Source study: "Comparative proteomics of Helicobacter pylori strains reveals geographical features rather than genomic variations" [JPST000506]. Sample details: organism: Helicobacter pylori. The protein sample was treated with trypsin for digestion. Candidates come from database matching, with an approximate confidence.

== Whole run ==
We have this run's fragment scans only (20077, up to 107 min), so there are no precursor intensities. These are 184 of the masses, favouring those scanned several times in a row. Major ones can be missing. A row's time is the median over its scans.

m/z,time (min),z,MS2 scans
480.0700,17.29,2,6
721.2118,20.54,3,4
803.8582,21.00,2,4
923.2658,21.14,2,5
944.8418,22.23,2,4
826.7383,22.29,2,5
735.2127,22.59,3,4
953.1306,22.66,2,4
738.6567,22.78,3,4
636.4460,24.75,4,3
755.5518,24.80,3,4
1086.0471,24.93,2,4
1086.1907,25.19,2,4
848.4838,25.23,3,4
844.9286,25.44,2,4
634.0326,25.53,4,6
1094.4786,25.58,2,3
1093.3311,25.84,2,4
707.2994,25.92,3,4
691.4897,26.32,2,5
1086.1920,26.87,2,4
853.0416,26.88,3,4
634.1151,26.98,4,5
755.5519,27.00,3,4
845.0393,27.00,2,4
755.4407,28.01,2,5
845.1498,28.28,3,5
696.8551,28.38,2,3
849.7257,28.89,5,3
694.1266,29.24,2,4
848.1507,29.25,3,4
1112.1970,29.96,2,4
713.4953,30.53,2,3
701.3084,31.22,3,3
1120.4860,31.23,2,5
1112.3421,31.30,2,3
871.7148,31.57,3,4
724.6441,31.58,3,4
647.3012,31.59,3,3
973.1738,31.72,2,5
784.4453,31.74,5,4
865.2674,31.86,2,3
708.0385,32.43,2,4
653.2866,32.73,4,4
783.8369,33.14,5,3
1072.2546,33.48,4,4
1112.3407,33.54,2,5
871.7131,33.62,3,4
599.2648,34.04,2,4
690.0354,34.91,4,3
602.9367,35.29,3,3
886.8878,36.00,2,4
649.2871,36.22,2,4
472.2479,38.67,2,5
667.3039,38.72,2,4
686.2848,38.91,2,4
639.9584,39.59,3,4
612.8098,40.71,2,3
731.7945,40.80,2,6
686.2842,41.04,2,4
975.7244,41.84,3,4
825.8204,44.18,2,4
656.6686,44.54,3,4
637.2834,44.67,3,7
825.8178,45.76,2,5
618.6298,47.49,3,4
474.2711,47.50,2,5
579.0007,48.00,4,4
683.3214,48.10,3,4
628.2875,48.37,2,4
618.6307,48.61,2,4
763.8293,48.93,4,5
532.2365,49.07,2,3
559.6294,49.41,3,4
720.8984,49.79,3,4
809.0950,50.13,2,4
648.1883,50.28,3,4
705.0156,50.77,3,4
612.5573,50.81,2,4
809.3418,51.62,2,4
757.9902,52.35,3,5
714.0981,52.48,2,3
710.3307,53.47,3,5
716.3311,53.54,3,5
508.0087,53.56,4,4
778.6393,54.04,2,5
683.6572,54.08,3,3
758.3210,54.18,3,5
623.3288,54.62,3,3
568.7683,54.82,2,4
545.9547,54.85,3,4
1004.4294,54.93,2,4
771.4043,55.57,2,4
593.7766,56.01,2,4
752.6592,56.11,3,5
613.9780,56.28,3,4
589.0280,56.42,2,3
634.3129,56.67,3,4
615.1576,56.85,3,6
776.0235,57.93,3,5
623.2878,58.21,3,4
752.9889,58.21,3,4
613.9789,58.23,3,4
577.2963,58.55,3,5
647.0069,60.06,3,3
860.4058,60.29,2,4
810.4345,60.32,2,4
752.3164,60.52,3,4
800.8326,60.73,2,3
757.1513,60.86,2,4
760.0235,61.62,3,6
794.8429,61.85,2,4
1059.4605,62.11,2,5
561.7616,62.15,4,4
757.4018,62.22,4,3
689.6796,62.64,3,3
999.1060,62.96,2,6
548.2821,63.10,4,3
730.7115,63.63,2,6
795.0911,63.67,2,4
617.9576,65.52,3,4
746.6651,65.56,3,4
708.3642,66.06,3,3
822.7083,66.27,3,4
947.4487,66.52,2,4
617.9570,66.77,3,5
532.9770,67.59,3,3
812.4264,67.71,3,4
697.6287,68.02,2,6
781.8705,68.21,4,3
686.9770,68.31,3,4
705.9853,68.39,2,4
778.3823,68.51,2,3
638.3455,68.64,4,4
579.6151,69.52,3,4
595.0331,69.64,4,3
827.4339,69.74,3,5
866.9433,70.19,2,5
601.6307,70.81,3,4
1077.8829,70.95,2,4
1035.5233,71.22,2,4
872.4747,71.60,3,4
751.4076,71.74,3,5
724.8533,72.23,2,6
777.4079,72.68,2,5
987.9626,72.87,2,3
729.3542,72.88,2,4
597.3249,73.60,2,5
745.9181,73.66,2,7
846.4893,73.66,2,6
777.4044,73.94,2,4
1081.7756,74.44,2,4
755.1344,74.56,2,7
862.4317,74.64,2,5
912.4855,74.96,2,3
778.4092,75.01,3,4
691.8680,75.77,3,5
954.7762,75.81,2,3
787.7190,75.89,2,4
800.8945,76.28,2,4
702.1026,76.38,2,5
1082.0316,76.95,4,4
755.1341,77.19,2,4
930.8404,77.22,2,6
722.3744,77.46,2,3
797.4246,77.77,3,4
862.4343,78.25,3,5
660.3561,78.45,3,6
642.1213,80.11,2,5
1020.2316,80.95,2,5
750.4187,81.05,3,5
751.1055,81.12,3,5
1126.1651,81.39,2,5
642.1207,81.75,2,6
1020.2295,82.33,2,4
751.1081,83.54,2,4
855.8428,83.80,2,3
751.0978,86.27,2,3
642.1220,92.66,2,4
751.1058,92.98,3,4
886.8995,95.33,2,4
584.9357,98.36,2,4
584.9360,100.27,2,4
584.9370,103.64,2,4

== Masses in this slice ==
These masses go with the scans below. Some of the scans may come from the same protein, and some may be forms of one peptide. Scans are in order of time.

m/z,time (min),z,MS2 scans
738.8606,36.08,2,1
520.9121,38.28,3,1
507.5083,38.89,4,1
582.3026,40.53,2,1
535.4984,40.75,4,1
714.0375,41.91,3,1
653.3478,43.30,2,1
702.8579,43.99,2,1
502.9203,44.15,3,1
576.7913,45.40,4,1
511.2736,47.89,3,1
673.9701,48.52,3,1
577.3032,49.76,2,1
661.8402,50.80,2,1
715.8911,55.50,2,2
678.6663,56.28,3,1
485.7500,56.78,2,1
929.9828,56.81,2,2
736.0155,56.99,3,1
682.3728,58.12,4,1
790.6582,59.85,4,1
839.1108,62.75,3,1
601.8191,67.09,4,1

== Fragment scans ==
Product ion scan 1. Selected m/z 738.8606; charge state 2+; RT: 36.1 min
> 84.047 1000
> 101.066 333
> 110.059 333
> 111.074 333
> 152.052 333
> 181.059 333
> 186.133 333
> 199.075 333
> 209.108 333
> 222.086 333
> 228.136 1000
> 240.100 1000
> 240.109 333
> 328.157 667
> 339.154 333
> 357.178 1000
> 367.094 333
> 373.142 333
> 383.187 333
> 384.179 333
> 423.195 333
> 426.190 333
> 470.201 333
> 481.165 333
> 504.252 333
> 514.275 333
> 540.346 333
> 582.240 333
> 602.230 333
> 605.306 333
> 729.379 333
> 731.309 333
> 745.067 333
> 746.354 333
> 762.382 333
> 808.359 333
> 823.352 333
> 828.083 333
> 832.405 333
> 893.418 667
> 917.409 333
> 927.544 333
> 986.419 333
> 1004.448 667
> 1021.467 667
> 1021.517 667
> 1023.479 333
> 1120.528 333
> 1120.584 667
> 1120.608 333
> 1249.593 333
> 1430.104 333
Matched peaks:
  504.252 y4
  746.354 y6 +NQ
  893.418 y7 +F
  1021.467 y8 +Q
  1120.528 y9 +V
  1249.593 y10 +E
  228.136 b2 +NL
  357.178 b3 +E
  1004.448 y8-NH3
Interpretation: NLEVQFNQSQNR - near certain, 99%
Source protein: Hop family outer membrane protein HopJ/HopK (hopJ, A0A7K1P273)

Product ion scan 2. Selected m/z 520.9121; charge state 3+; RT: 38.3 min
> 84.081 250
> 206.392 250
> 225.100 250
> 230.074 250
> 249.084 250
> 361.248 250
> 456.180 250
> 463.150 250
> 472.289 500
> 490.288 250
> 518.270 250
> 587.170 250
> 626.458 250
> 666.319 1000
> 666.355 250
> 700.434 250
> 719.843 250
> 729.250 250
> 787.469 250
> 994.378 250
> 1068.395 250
Matched peaks:
  361.248 y3 +ITK
  490.288 y4 +E
  700.434 y6 +PL
  787.469 y7 +S
  666.319 y11^2
  230.074 b2 +DN
  518.270 y9-H2O^2
  225.100 internal HS
  84.081 Imm-K-NH3
Interpretation: DNDYEHSPLEITK - very likely, 90%
Source protein: Disulfide bond formation protein B (HGK51_02920, A0ABD7CBW6)

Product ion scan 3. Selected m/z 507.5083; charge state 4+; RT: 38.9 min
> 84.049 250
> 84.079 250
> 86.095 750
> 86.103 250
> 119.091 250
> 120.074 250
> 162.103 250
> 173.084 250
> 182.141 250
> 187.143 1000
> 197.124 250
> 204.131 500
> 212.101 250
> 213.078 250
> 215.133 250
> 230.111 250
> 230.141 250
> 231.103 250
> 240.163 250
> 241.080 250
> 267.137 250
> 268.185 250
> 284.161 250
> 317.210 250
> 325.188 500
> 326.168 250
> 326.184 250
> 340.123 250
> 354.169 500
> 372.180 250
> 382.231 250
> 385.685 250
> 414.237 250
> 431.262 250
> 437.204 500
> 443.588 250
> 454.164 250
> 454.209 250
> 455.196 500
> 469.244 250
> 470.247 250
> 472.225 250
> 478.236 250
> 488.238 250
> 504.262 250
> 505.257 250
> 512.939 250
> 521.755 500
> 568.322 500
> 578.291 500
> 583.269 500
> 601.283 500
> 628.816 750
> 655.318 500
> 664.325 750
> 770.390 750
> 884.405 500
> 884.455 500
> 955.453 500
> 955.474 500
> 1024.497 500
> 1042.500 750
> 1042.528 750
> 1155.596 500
Matched peaks:
  204.131 y2 +GK
  431.262 y4 +NI
  568.322 y5 +H
  770.390 y7 +SD
  884.405 y8 +N
  955.453 y9 +A
  478.236 y9^2
  1042.500 y10 +S
  521.755 y10^2
  1155.596 y11 +I
  578.291 y11^2
  628.816 y12^2 +T
  664.325 y13^2 +A
  372.180 b3 +EEI
  601.283 b5 +TQ
  414.237 y4-NH3
  1024.497 y10-H2O
  655.318 y13-H2O^2
  241.080 b2-H2O
  354.169 b3-H2O
  583.269 b5-H2O
  340.123 internal SDH
  86.095 Imm-L/I
Interpretation: EEITQVATISANSDHNIGK - near certain, 99%
Source protein: Chaperonin GroEL (groEL, P42383)

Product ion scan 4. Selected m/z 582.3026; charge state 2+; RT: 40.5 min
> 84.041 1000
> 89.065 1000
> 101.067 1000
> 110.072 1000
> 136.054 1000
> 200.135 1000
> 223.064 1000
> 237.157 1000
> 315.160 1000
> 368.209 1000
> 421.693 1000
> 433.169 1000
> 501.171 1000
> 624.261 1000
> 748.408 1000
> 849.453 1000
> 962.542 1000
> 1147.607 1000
Matched peaks:
  748.408 y8
  849.453 y9 +T
  962.542 y10 +L
  315.160 b3 +NSL
Interpretation: NSLTTLAMGGAK - very likely, 90%
Source protein: NADP-specific glutamate dehydrogenase (gdhA, P55990)

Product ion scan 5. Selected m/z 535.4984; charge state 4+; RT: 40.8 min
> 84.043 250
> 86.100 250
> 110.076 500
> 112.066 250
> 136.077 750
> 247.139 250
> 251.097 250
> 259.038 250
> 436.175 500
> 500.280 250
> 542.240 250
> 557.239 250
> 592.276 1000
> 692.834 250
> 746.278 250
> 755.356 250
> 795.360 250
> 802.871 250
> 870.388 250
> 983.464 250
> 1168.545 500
Matched peaks:
  592.276 y5
  755.356 y6 +Y
  870.388 y7 +D
  983.464 y8 +L
  1168.545 y10 +NA
  692.834 b12^2
  802.871 b14^2 +YG
  86.100 Imm-L/I
  136.077 Imm-Y
Interpretation: DC(cam)SHVFKPNALDYGVC(cam)EK - very likely, 90%
Source protein: Hydrogenase maturation factor HypA (hypA, A0A293UX62)

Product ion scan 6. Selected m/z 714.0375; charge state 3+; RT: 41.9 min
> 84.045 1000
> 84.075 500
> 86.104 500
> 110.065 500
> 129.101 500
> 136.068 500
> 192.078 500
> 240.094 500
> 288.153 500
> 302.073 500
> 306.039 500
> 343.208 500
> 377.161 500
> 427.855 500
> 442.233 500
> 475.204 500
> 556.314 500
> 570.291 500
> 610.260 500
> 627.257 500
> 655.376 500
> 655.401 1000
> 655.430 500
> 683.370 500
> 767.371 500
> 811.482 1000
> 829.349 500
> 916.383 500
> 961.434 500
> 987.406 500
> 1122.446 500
Matched peaks:
  627.257 y5
  829.349 y7 +TT
  916.383 y8 +S
  987.406 y9 +A
  442.233 b4
  570.291 b5 +Q
  683.370 b6 +I
  811.482 b7 +K
  129.101 y1-H2O
  343.208 a3
  377.161 internal STTS
Interpretation: DRVAQIKTQIASTTSDYDK - very likely, 90%
Source protein: Chaperonin GroEL (groEL, P42383)

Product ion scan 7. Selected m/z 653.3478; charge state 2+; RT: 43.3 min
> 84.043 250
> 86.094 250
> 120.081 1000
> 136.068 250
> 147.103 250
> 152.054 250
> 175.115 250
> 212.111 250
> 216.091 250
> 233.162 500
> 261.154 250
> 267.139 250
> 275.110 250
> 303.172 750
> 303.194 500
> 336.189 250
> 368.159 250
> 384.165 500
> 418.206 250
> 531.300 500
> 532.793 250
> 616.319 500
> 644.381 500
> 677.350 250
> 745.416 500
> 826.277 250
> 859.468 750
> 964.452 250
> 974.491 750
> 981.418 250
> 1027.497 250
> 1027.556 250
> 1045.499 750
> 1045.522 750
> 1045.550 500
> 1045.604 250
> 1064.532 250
Matched peaks:
  175.115 y1 +R
  303.172 y2 +Q
  418.206 y3 +D
  644.381 y5 +LI
  745.416 y6 +T
  859.468 y7 +N
  974.491 y8 +D
  1045.522 y9 +A
  1027.497 y9-H2O
  233.162 a2
  84.043 Imm-Q-NH3
  86.094 Imm-L/I
  120.081 Imm-F
Interpretation: FIADNTLIDQR - near certain, 99%
Source protein: Elongation factor Ts (tsf, P55975)

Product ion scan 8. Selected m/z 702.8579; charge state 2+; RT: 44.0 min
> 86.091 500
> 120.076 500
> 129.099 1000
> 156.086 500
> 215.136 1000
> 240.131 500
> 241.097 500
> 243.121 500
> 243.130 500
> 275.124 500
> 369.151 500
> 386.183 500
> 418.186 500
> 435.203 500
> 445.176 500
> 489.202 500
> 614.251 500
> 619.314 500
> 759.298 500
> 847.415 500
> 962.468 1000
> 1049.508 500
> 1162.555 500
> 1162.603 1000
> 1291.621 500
Matched peaks:
  435.203 y3 +C(cam)QK
  619.314 y5 +LA
  962.468 y8 +DEV
  1049.508 y9 +S
  1162.555 y10 +L
  1291.621 y11 +E
  243.130 b2 +IE
  215.136 a2
Interpretation: IELSDEVLAC(cam)QK - near certain, 99%
Source protein: a variant or close relative of Elongation factor Ts (tsf, P55975)

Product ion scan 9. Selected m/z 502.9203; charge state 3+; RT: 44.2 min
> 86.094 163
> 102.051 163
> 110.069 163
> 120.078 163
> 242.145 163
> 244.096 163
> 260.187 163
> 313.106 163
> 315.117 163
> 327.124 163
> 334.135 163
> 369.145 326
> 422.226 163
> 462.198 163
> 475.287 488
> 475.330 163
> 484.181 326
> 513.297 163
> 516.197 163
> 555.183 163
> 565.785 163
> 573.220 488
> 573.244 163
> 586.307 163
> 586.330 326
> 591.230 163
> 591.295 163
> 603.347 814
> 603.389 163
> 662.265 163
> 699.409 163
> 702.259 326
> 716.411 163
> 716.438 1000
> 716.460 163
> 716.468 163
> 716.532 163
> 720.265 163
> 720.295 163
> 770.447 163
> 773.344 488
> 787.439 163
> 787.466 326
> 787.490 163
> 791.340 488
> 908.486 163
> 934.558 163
Matched peaks:
  475.287 y4
  603.347 y5 +Q
  716.438 y6 +L
  787.466 y7 +A
  934.558 y8 +F
  573.220 b5
  720.295 b6 +F
  791.340 b7 +A
  586.330 y5-NH3
  699.409 y6-NH3
  770.447 y7-NH3
  369.145 b3-H2O
  702.259 b6-H2O
  244.096 internal QD
  462.198 internal QDAF
  86.094 Imm-L/I
Interpretation: EEQDAFALQSQLK - very likely, 90%
Source protein: a variant or close relative of Acetyl-CoA C-acetyltransferase (F7218_07425, A0A7K1P1U1)

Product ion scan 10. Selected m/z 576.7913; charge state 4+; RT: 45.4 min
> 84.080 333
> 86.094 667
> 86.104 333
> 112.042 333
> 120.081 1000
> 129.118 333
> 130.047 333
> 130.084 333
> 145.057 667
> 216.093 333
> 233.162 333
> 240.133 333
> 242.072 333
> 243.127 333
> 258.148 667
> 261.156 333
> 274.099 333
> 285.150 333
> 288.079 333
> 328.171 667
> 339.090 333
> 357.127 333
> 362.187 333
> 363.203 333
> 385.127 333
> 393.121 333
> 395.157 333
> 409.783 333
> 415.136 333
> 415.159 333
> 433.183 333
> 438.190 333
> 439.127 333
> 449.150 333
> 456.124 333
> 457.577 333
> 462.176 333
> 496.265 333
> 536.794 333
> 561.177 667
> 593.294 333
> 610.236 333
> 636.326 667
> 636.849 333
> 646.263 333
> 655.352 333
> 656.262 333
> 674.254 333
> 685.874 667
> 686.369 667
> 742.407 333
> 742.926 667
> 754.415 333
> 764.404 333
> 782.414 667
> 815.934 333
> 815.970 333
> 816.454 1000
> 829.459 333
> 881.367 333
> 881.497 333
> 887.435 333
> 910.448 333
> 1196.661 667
Matched peaks:
  536.794 y9^2
  636.326 y11^2 +QA
  685.874 y12^2 +V
  457.577 y12^3
  742.407 y13^2 +I
  815.934 y14^2 +F
  288.079 b3 +DGD
  561.177 b6 +SGE
  674.254 b7 +I
  130.084 y1-NH3
  258.148 y2-NH3
  656.262 b7-H2O
  145.057 a2
  646.263 a7
  274.099 internal SGE
  84.080 Imm-K-NH3
  86.094 Imm-L/I
  120.081 Imm-F
  686.369 y12^2 isotope
Interpretation: DGDSGEIFIVQARPETVQSQK - very likely, 90%
Source protein: a variant or close relative of Phosphoenolpyruvate synthase (ppsA, Q9ZMV4)

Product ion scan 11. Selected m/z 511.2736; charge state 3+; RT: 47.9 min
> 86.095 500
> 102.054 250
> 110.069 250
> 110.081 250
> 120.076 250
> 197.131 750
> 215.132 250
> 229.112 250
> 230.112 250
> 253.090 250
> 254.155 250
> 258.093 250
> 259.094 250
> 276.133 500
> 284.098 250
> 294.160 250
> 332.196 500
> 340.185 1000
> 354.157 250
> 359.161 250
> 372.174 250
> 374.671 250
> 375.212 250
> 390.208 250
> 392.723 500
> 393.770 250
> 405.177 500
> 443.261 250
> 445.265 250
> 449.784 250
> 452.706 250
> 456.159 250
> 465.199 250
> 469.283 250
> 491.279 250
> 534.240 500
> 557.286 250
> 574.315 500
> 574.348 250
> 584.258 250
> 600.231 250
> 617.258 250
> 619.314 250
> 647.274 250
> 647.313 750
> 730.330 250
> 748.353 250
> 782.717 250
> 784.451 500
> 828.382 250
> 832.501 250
Matched peaks:
  332.196 y3 +ANK
  574.315 y5 +EI
  784.451 y7 +PI
  443.261 y8^2 +T
  276.133 b2 +FQ
  405.177 b3 +E
  647.313 b5 +EI
  748.353 b6 +T
  557.286 y5-NH3
  491.279 y9-NH3^2
  730.330 b6-H2O
  828.382 b7-NH3
  619.314 a5
  340.185 internal PIE
  372.174 internal EEI
  86.095 Imm-L/I
  102.054 Imm-E
Interpretation: FQEEITPIEIANK - near certain, 98%
Source protein: Acetyl-CoA C-acetyltransferase (F7218_07425, A0A7K1P1U1)

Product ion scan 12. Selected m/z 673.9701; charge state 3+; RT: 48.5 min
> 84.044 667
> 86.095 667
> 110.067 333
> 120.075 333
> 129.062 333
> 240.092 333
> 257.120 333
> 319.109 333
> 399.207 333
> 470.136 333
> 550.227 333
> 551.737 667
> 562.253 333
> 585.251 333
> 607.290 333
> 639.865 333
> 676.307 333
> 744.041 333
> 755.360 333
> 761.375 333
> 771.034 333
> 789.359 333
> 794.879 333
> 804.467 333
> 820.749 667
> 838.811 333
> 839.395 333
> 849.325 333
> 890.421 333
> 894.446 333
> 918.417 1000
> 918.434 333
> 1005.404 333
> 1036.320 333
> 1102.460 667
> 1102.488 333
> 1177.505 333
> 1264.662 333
Matched peaks:
  676.307 y5
  918.434 y7 +LE
  550.227 y8^2 +T(ph)
  84.044 Imm-E-H2O
  86.095 Imm-L/I
Interpretation: DKAYLSDGAT(ph)LEKASY(ph)K - long shot, 15% / DKAY(ph)LSDGATLEKASY(ph)K - long shot, 10% / DKAYLS(ph)DGATLEKASY(ph)K - long shot, 5%
Localization is not certain.
Source protein: DEAD/DEAH box helicase (BB451_04560, A0AB73QEH6), if the peptide is right

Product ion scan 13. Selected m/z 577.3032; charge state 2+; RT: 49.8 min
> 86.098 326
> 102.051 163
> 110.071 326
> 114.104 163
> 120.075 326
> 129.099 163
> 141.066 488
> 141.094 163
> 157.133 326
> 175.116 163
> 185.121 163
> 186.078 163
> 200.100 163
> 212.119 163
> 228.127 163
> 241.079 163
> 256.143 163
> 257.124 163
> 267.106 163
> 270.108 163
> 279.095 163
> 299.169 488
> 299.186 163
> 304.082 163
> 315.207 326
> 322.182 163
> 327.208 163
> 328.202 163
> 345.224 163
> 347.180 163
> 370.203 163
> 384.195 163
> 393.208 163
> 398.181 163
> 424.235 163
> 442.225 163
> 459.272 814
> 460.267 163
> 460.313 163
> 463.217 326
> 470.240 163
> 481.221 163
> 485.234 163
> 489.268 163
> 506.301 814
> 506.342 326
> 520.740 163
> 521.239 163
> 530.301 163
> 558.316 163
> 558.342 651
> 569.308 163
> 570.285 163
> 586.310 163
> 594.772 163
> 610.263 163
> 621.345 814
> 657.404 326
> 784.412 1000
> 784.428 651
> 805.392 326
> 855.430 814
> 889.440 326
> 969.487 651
Matched peaks:
  175.116 y1 +R
  322.182 y2 +F
  506.301 y4 +IA
  621.345 y5 +D
  784.412 y6 +Y
  855.430 y7 +A
  969.487 y8 +N
  485.234 y8^2
  299.169 b3 +ALN
  370.203 b4 +A
  489.268 y4-NH3
  384.195 y6-NH3^2
  157.133 a2
  463.217 internal AYDI
  86.098 Imm-L/I
Interpretation: ALNAYDIAFR - near certain, 98%
Source protein: Small ribosomal subunit protein uS9 (rpsI, P66637)

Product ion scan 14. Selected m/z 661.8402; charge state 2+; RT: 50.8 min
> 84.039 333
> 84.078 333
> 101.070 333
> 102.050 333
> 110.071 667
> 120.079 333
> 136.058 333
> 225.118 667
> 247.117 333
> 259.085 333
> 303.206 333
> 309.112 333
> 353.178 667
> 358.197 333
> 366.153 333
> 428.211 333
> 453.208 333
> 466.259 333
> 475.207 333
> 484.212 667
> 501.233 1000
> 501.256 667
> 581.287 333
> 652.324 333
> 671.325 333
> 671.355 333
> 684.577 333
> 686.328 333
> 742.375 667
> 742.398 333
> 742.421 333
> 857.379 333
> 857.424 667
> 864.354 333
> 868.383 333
Matched peaks:
  501.233 y4
  671.355 y6 +GI
  742.375 y7 +A
  225.118 b2 +(pyro)-QI
  353.178 b3 +Q
  466.259 b4 +L
  581.287 b5 +D
  652.324 b6 +A
  484.212 y4-NH3
  428.211 internal QLDA
  101.070 Imm-Q
Interpretation: (pyro)-QIQLDAGIPNDR - very likely, 90%
Source protein: Acetyl-CoA C-acetyltransferase (F7218_07425, A0A7K1P1U1)

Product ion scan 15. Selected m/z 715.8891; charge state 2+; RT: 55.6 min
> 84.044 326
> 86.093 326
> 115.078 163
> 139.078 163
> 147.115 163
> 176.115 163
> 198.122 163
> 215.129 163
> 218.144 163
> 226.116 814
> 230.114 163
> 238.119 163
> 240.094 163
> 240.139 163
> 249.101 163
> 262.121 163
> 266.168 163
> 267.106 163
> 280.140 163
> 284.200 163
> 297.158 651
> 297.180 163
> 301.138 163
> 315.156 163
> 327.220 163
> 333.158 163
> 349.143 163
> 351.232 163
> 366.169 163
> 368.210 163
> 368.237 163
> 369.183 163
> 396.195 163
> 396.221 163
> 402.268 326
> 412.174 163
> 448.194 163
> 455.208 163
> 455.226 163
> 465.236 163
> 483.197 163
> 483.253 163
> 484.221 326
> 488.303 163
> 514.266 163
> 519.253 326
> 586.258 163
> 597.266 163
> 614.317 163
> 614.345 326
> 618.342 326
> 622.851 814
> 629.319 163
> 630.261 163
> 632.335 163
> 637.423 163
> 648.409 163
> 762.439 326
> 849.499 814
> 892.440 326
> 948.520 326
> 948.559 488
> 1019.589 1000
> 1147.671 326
Matched peaks:
  147.115 y1 +K
  402.268 y4 +ALA
  648.409 y6 +FV
  762.439 y7 +N
  849.499 y8 +S
  948.559 y9 +V
  1019.589 y10 +A
  622.851 y12^2 +PQ
  614.345 y12-NH3^2
  297.158 internal APQ
  483.253 internal PQAVS
  84.044 Imm-Q-NH3
Interpretation: DAPQAVSNFVALAK - near certain, 99%
Source protein: Peptidyl-prolyl cis-trans isomerase (F7218_03255, A0A221J901)

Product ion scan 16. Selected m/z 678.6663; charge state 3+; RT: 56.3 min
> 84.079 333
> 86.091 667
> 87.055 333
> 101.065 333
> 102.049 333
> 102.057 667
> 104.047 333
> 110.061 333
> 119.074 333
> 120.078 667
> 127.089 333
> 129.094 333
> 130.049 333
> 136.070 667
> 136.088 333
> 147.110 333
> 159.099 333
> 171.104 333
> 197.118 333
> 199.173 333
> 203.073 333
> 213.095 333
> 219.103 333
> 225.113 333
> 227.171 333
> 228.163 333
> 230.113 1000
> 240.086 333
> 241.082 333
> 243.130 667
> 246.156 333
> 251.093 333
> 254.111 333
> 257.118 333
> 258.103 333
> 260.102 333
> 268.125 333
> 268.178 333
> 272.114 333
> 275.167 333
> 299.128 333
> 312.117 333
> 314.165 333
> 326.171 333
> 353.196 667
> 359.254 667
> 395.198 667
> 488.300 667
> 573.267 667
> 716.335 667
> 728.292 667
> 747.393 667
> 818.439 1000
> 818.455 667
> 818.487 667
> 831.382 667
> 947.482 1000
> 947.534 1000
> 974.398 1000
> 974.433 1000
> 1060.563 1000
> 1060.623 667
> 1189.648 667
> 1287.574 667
Matched peaks:
  147.110 y1 +K
  488.300 y4 +ELV
  747.393 y6 +MQ
  818.439 y7 +A
  947.482 y8 +E
  1060.563 y9 +L
  230.113 b2 +TQ
  974.398 b9
  1287.574 b12 +LEA
  84.079 Imm-K-NH3
Interpretation: TQDSPSTQELEAMQELVK - very likely, 90%
Source protein: a variant or close relative of Poly E-rich protein (HGK51_01640, A0ABD7CB17)

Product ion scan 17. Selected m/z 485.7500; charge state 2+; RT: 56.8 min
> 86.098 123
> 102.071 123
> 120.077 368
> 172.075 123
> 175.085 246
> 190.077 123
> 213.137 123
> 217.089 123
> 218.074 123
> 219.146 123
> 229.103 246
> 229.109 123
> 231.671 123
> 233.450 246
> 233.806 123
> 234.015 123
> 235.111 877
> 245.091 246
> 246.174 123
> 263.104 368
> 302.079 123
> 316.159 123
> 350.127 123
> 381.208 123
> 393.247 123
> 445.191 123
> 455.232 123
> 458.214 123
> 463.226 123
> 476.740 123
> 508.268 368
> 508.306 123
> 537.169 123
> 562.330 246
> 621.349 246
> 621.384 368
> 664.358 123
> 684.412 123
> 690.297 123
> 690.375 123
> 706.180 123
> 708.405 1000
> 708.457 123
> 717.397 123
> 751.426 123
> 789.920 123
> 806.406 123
Matched peaks:
  393.247 y3 +FVK
  508.268 y4 +D
  621.349 y5 +L
  708.405 y6 +S
  263.104 b2 +DF
  463.226 b4 +SL
  690.375 y6-H2O
  245.091 b2-H2O
  235.111 a2
  476.740 precursor-H2O^2
  86.098 Imm-L/I
Interpretation: DFSLDFVK - very likely, 85%
Source protein: Elongation factor Ts (tsf, P55975)

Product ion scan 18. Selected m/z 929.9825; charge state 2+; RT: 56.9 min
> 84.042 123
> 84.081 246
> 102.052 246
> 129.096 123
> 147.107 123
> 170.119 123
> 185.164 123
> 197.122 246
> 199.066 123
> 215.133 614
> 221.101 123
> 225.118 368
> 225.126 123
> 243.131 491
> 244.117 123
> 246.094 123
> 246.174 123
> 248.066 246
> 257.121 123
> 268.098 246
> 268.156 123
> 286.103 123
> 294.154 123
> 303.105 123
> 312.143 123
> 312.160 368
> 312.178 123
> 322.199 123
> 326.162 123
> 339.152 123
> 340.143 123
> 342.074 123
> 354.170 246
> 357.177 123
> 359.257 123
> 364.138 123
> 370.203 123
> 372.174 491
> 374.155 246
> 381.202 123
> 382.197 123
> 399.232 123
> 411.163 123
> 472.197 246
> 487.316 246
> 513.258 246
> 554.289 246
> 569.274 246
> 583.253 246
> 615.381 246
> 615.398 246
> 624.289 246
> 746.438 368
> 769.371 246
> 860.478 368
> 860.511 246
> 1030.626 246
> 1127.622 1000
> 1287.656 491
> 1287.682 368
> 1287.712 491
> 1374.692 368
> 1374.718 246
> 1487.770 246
Matched peaks:
  487.316 y4
  615.381 y6 +GA
  746.438 y7 +M
  860.478 y8 +N
  1127.622 y11 +PVA
  1287.656 y12 +C(cam)
  1374.692 y13 +S
  1487.770 y14 +L
  243.131 b2 +EI
  372.174 b3 +E
  225.126 b2-H2O
  354.170 b3-H2O
  554.289 b5-H2O
  84.081 Imm-K-NH3
Interpretation: EIELSC(cam)PVANMGAQLVK - near certain, 99%
Source protein: Chaperonin GroEL (groEL, P42383)

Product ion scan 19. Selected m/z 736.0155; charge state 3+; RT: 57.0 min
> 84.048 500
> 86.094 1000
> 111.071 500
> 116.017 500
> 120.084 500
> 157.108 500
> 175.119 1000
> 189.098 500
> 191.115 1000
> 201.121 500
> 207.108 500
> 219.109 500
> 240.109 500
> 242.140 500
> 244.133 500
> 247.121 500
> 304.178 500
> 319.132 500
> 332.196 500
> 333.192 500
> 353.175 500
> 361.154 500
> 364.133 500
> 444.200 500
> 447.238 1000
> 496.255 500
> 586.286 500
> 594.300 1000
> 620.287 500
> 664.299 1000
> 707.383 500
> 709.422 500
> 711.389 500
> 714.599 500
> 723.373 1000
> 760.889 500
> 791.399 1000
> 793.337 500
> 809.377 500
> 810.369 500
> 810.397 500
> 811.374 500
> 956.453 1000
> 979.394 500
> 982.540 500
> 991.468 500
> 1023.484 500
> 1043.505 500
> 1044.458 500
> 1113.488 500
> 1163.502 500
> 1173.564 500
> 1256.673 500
Matched peaks:
  175.119 y1 +R
  447.238 y4 +SAN
  594.300 y5 +F
  809.377 y7 +SQ
  956.453 y8 +F
  1043.505 y9 +S
  219.109 b2 +AF
  332.196 b3 +L
  157.108 y1-H2O
  353.175 y6-NH3^2
  191.115 a2
  86.094 Imm-L/I
Interpretation: AFLLQGGDC(cam)AESFSQFSANR isolated at M+1 - very likely, 90%
Source protein: Phospho-2-dehydro-3-deoxyheptonate aldolase (HGK51_00620, A0ABD7CAH2)

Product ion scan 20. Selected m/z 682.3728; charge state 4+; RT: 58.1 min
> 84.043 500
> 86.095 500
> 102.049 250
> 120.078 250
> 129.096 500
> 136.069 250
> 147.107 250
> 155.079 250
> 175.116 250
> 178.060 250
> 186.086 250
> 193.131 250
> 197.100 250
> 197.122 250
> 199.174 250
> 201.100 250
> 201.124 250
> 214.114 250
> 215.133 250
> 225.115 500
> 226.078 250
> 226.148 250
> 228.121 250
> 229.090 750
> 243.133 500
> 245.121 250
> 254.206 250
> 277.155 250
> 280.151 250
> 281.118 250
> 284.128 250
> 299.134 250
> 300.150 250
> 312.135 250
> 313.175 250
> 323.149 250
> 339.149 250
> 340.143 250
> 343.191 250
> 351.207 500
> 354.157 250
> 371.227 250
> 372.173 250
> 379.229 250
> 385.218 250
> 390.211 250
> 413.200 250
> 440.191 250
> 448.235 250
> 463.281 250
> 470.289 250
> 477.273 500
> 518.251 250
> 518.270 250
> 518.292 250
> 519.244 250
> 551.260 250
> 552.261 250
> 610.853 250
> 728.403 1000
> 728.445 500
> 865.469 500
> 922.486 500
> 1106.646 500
Matched peaks:
  175.116 y1 +R
  390.211 y4 +SGA
  518.270 y6 +GA
  728.403 y8 +PI
  865.469 y9 +H
  922.486 y10 +G
  518.292 y11^2 +I
  243.133 b2 +EL
  372.173 b3 +E
  186.086 internal GGA
  299.134 internal NPS
  84.043 Imm-E-H2O
  86.095 Imm-L/I
Interpretation: ELEINPSIVNVNGGAIAIGHPIGASGAR - very likely, 90%
Source protein: Acetyl-CoA C-acetyltransferase (F7218_07425, A0A7K1P1U1)

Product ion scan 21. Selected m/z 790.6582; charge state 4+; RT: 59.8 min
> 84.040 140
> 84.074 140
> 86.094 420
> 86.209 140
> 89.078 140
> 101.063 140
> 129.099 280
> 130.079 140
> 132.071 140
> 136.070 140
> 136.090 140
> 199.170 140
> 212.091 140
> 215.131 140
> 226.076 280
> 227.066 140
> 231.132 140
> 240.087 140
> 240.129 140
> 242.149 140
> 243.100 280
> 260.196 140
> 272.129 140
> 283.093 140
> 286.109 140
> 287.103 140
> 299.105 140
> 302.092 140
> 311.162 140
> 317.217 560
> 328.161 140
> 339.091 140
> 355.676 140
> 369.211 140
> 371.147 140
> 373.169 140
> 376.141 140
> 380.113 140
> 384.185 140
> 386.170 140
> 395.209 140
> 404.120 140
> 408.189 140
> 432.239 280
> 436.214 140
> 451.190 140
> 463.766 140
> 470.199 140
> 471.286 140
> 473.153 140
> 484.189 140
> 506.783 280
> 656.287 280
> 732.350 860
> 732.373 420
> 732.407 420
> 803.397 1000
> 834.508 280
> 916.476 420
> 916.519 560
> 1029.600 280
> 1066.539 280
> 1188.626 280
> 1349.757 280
Matched peaks:
  260.196 y2 +IK
  317.217 y3 +G
  432.239 y4 +D
  732.350 y7 +GNE
  803.397 y8 +A
  916.476 y9 +I
  656.287 b6
  242.149 internal IAG
  328.161 internal NNV
  86.094 Imm-L/I
Interpretation: NQQGNNVATLINAHLNNGSGLIIAGNEDGIK - long shot, 30% / NQQGNNVATIINAHLNNGSGLIIAGNEDGIK - long shot, 30%
The I/L forms fit the peaks equally well.
Source protein: Cag pathogenicity island protein (cagA, Q9RF16), if the peptide is right

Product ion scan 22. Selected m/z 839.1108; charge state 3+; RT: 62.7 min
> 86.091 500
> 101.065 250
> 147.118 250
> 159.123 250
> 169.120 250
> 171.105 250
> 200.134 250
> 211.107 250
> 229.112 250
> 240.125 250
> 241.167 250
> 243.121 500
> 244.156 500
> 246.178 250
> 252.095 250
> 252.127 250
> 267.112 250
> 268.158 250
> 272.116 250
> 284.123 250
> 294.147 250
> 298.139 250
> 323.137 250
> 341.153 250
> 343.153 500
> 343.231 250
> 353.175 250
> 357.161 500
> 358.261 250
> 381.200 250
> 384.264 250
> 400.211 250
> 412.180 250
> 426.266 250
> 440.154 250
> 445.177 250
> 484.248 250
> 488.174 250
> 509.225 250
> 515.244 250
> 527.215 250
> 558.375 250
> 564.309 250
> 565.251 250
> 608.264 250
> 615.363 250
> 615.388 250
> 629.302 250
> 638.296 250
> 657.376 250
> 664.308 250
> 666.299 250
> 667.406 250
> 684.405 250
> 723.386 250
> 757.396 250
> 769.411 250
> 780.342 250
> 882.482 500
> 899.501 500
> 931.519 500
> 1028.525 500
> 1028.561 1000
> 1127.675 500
Against scan 18, the neutral mass is about 656.36 Da heavier. Recurring here: scan 18's y6. Shifted by that mass: scan 18's b2 to 899.501 (b9 here), b3 to 1028.525 (b10 here).
Matched peaks:
  246.178 y2 +VK
  615.388 y6
  931.519 y9 +ANM
  564.309 y11^2 +PV
  899.501 b9
  1028.525 b10 +E
Interpretation: DGVSVAKEIELSC(cam)PVANMGAQLVK - very likely, 90%
Source protein: Chaperonin GroEL (groEL, P42383)

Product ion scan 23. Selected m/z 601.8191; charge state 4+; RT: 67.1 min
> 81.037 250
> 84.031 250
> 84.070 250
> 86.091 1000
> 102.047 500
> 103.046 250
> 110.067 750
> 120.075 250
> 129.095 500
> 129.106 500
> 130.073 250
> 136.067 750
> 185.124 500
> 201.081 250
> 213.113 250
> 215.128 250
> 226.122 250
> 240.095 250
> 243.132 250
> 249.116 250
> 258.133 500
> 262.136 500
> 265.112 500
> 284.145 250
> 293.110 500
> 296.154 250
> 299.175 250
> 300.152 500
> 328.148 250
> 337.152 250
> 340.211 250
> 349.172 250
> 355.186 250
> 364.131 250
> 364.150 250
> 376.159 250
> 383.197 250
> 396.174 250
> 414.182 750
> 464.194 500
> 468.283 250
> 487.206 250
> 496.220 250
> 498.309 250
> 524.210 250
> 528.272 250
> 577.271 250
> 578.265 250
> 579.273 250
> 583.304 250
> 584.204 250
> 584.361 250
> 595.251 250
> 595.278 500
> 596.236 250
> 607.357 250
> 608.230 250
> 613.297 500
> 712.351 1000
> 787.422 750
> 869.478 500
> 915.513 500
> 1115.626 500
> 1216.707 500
Matched peaks:
  262.136 y2 +DK
  349.172 y3 +S
  464.194 y4 +D
  787.422 y7 +PLL
  915.513 y8 +K
  1115.626 y10 +SL
  414.182 b3 +EFH
  712.351 b6 +QAV
  396.174 b3-H2O
  595.251 b5-H2O
  596.236 b5-NH3
  364.150 internal YEA
Interpretation: EFHQAVYEAITSLKPLLDSDK - very likely, 90%
Source protein: NADP-specific glutamate dehydrogenase (gdhA, P55990)

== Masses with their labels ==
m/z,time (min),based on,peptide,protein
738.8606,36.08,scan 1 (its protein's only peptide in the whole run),NLEVQFNQSQNR,hopJ (rests on one peptide)
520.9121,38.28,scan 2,DNDYEHSPLEITK,Disulfide bond formation protein B (A0ABD7CBW6)
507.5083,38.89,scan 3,EEITQVATISANSDHNIGK,groEL
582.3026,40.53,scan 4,NSLTTLAMGGAK,gdhA
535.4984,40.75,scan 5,DC(cam)SHVFKPNALDYGVC(cam)EK,hypA
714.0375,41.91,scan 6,DRVAQIKTQIASTTSDYDK,groEL
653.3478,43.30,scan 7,FIADNTLIDQR,tsf
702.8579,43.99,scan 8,IELSDEVLAC(cam)QK,a variant or close relative of tsf
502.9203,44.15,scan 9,EEQDAFALQSQLK,a variant or close relative of Acetyl-CoA C-acetyltransferase (A0A7K1P1U1)
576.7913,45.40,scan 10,DGDSGEIFIVQARPETVQSQK,a variant or close relative of ppsA
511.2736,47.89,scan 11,FQEEITPIEIANK,Acetyl-CoA C-acetyltransferase (A0A7K1P1U1)
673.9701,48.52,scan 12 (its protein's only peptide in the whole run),DKAYLSDGAT(ph)LEKASY(ph)K (only a guess),"DEAD/DEAH box helicase (A0AB73QEH6), if the peptide is right (rests on one peptide)"
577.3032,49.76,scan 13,ALNAYDIAFR,rpsI
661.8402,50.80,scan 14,(pyro)-QIQLDAGIPNDR,Acetyl-CoA C-acetyltransferase (A0A7K1P1U1)
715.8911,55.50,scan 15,DAPQAVSNFVALAK,Peptidyl-prolyl cis-trans isomerase (A0A221J901)
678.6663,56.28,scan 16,TQDSPSTQELEAMQELVK,a variant or close relative of Poly E-rich protein (A0ABD7CB17)
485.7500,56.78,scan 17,DFSLDFVK,tsf
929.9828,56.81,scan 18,EIELSC(cam)PVANMGAQLVK,groEL
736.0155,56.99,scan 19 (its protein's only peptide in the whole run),AFLLQGGDC(cam)AESFSQFSANR isolated at M+1,Phospho-2-dehydro-3-deoxyheptonate aldolase (A0ABD7CAH2) (rests on one peptide)
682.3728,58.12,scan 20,ELEINPSIVNVNGGAIAIGHPIGASGAR,Acetyl-CoA C-acetyltransferase (A0A7K1P1U1)
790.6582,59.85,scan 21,NQQGNNVATLINAHLNNGSGLIIAGNEDGIK (only a guess),"cagA, if the peptide is right"
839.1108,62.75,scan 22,DGVSVAKEIELSC(cam)PVANMGAQLVK,groEL
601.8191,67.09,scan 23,EFHQAVYEAITSLKPLLDSDK,gdhA

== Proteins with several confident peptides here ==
- Scans 3, 6, 18 and 22: 4 peptides of Chaperonin GroEL (groEL, P42383). These scans cover residues 51-74, 141-159 and 343-361 of its 546 residues.
- Scans 4 and 23: 2 peptides of NADP-specific glutamate dehydrogenase (gdhA, P55990). These scans cover residues 19-39 and 113-124 of its 448 residues.
- Scans 7, 8 and 17: 3 peptides of Elongation factor Ts (tsf, P55975) or of its close relatives.
- Scans 9, 11, 14 and 20: 4 peptides of Acetyl-CoA C-acetyltransferase (F7218_07425, A0A7K1P1U1) or of its close relatives.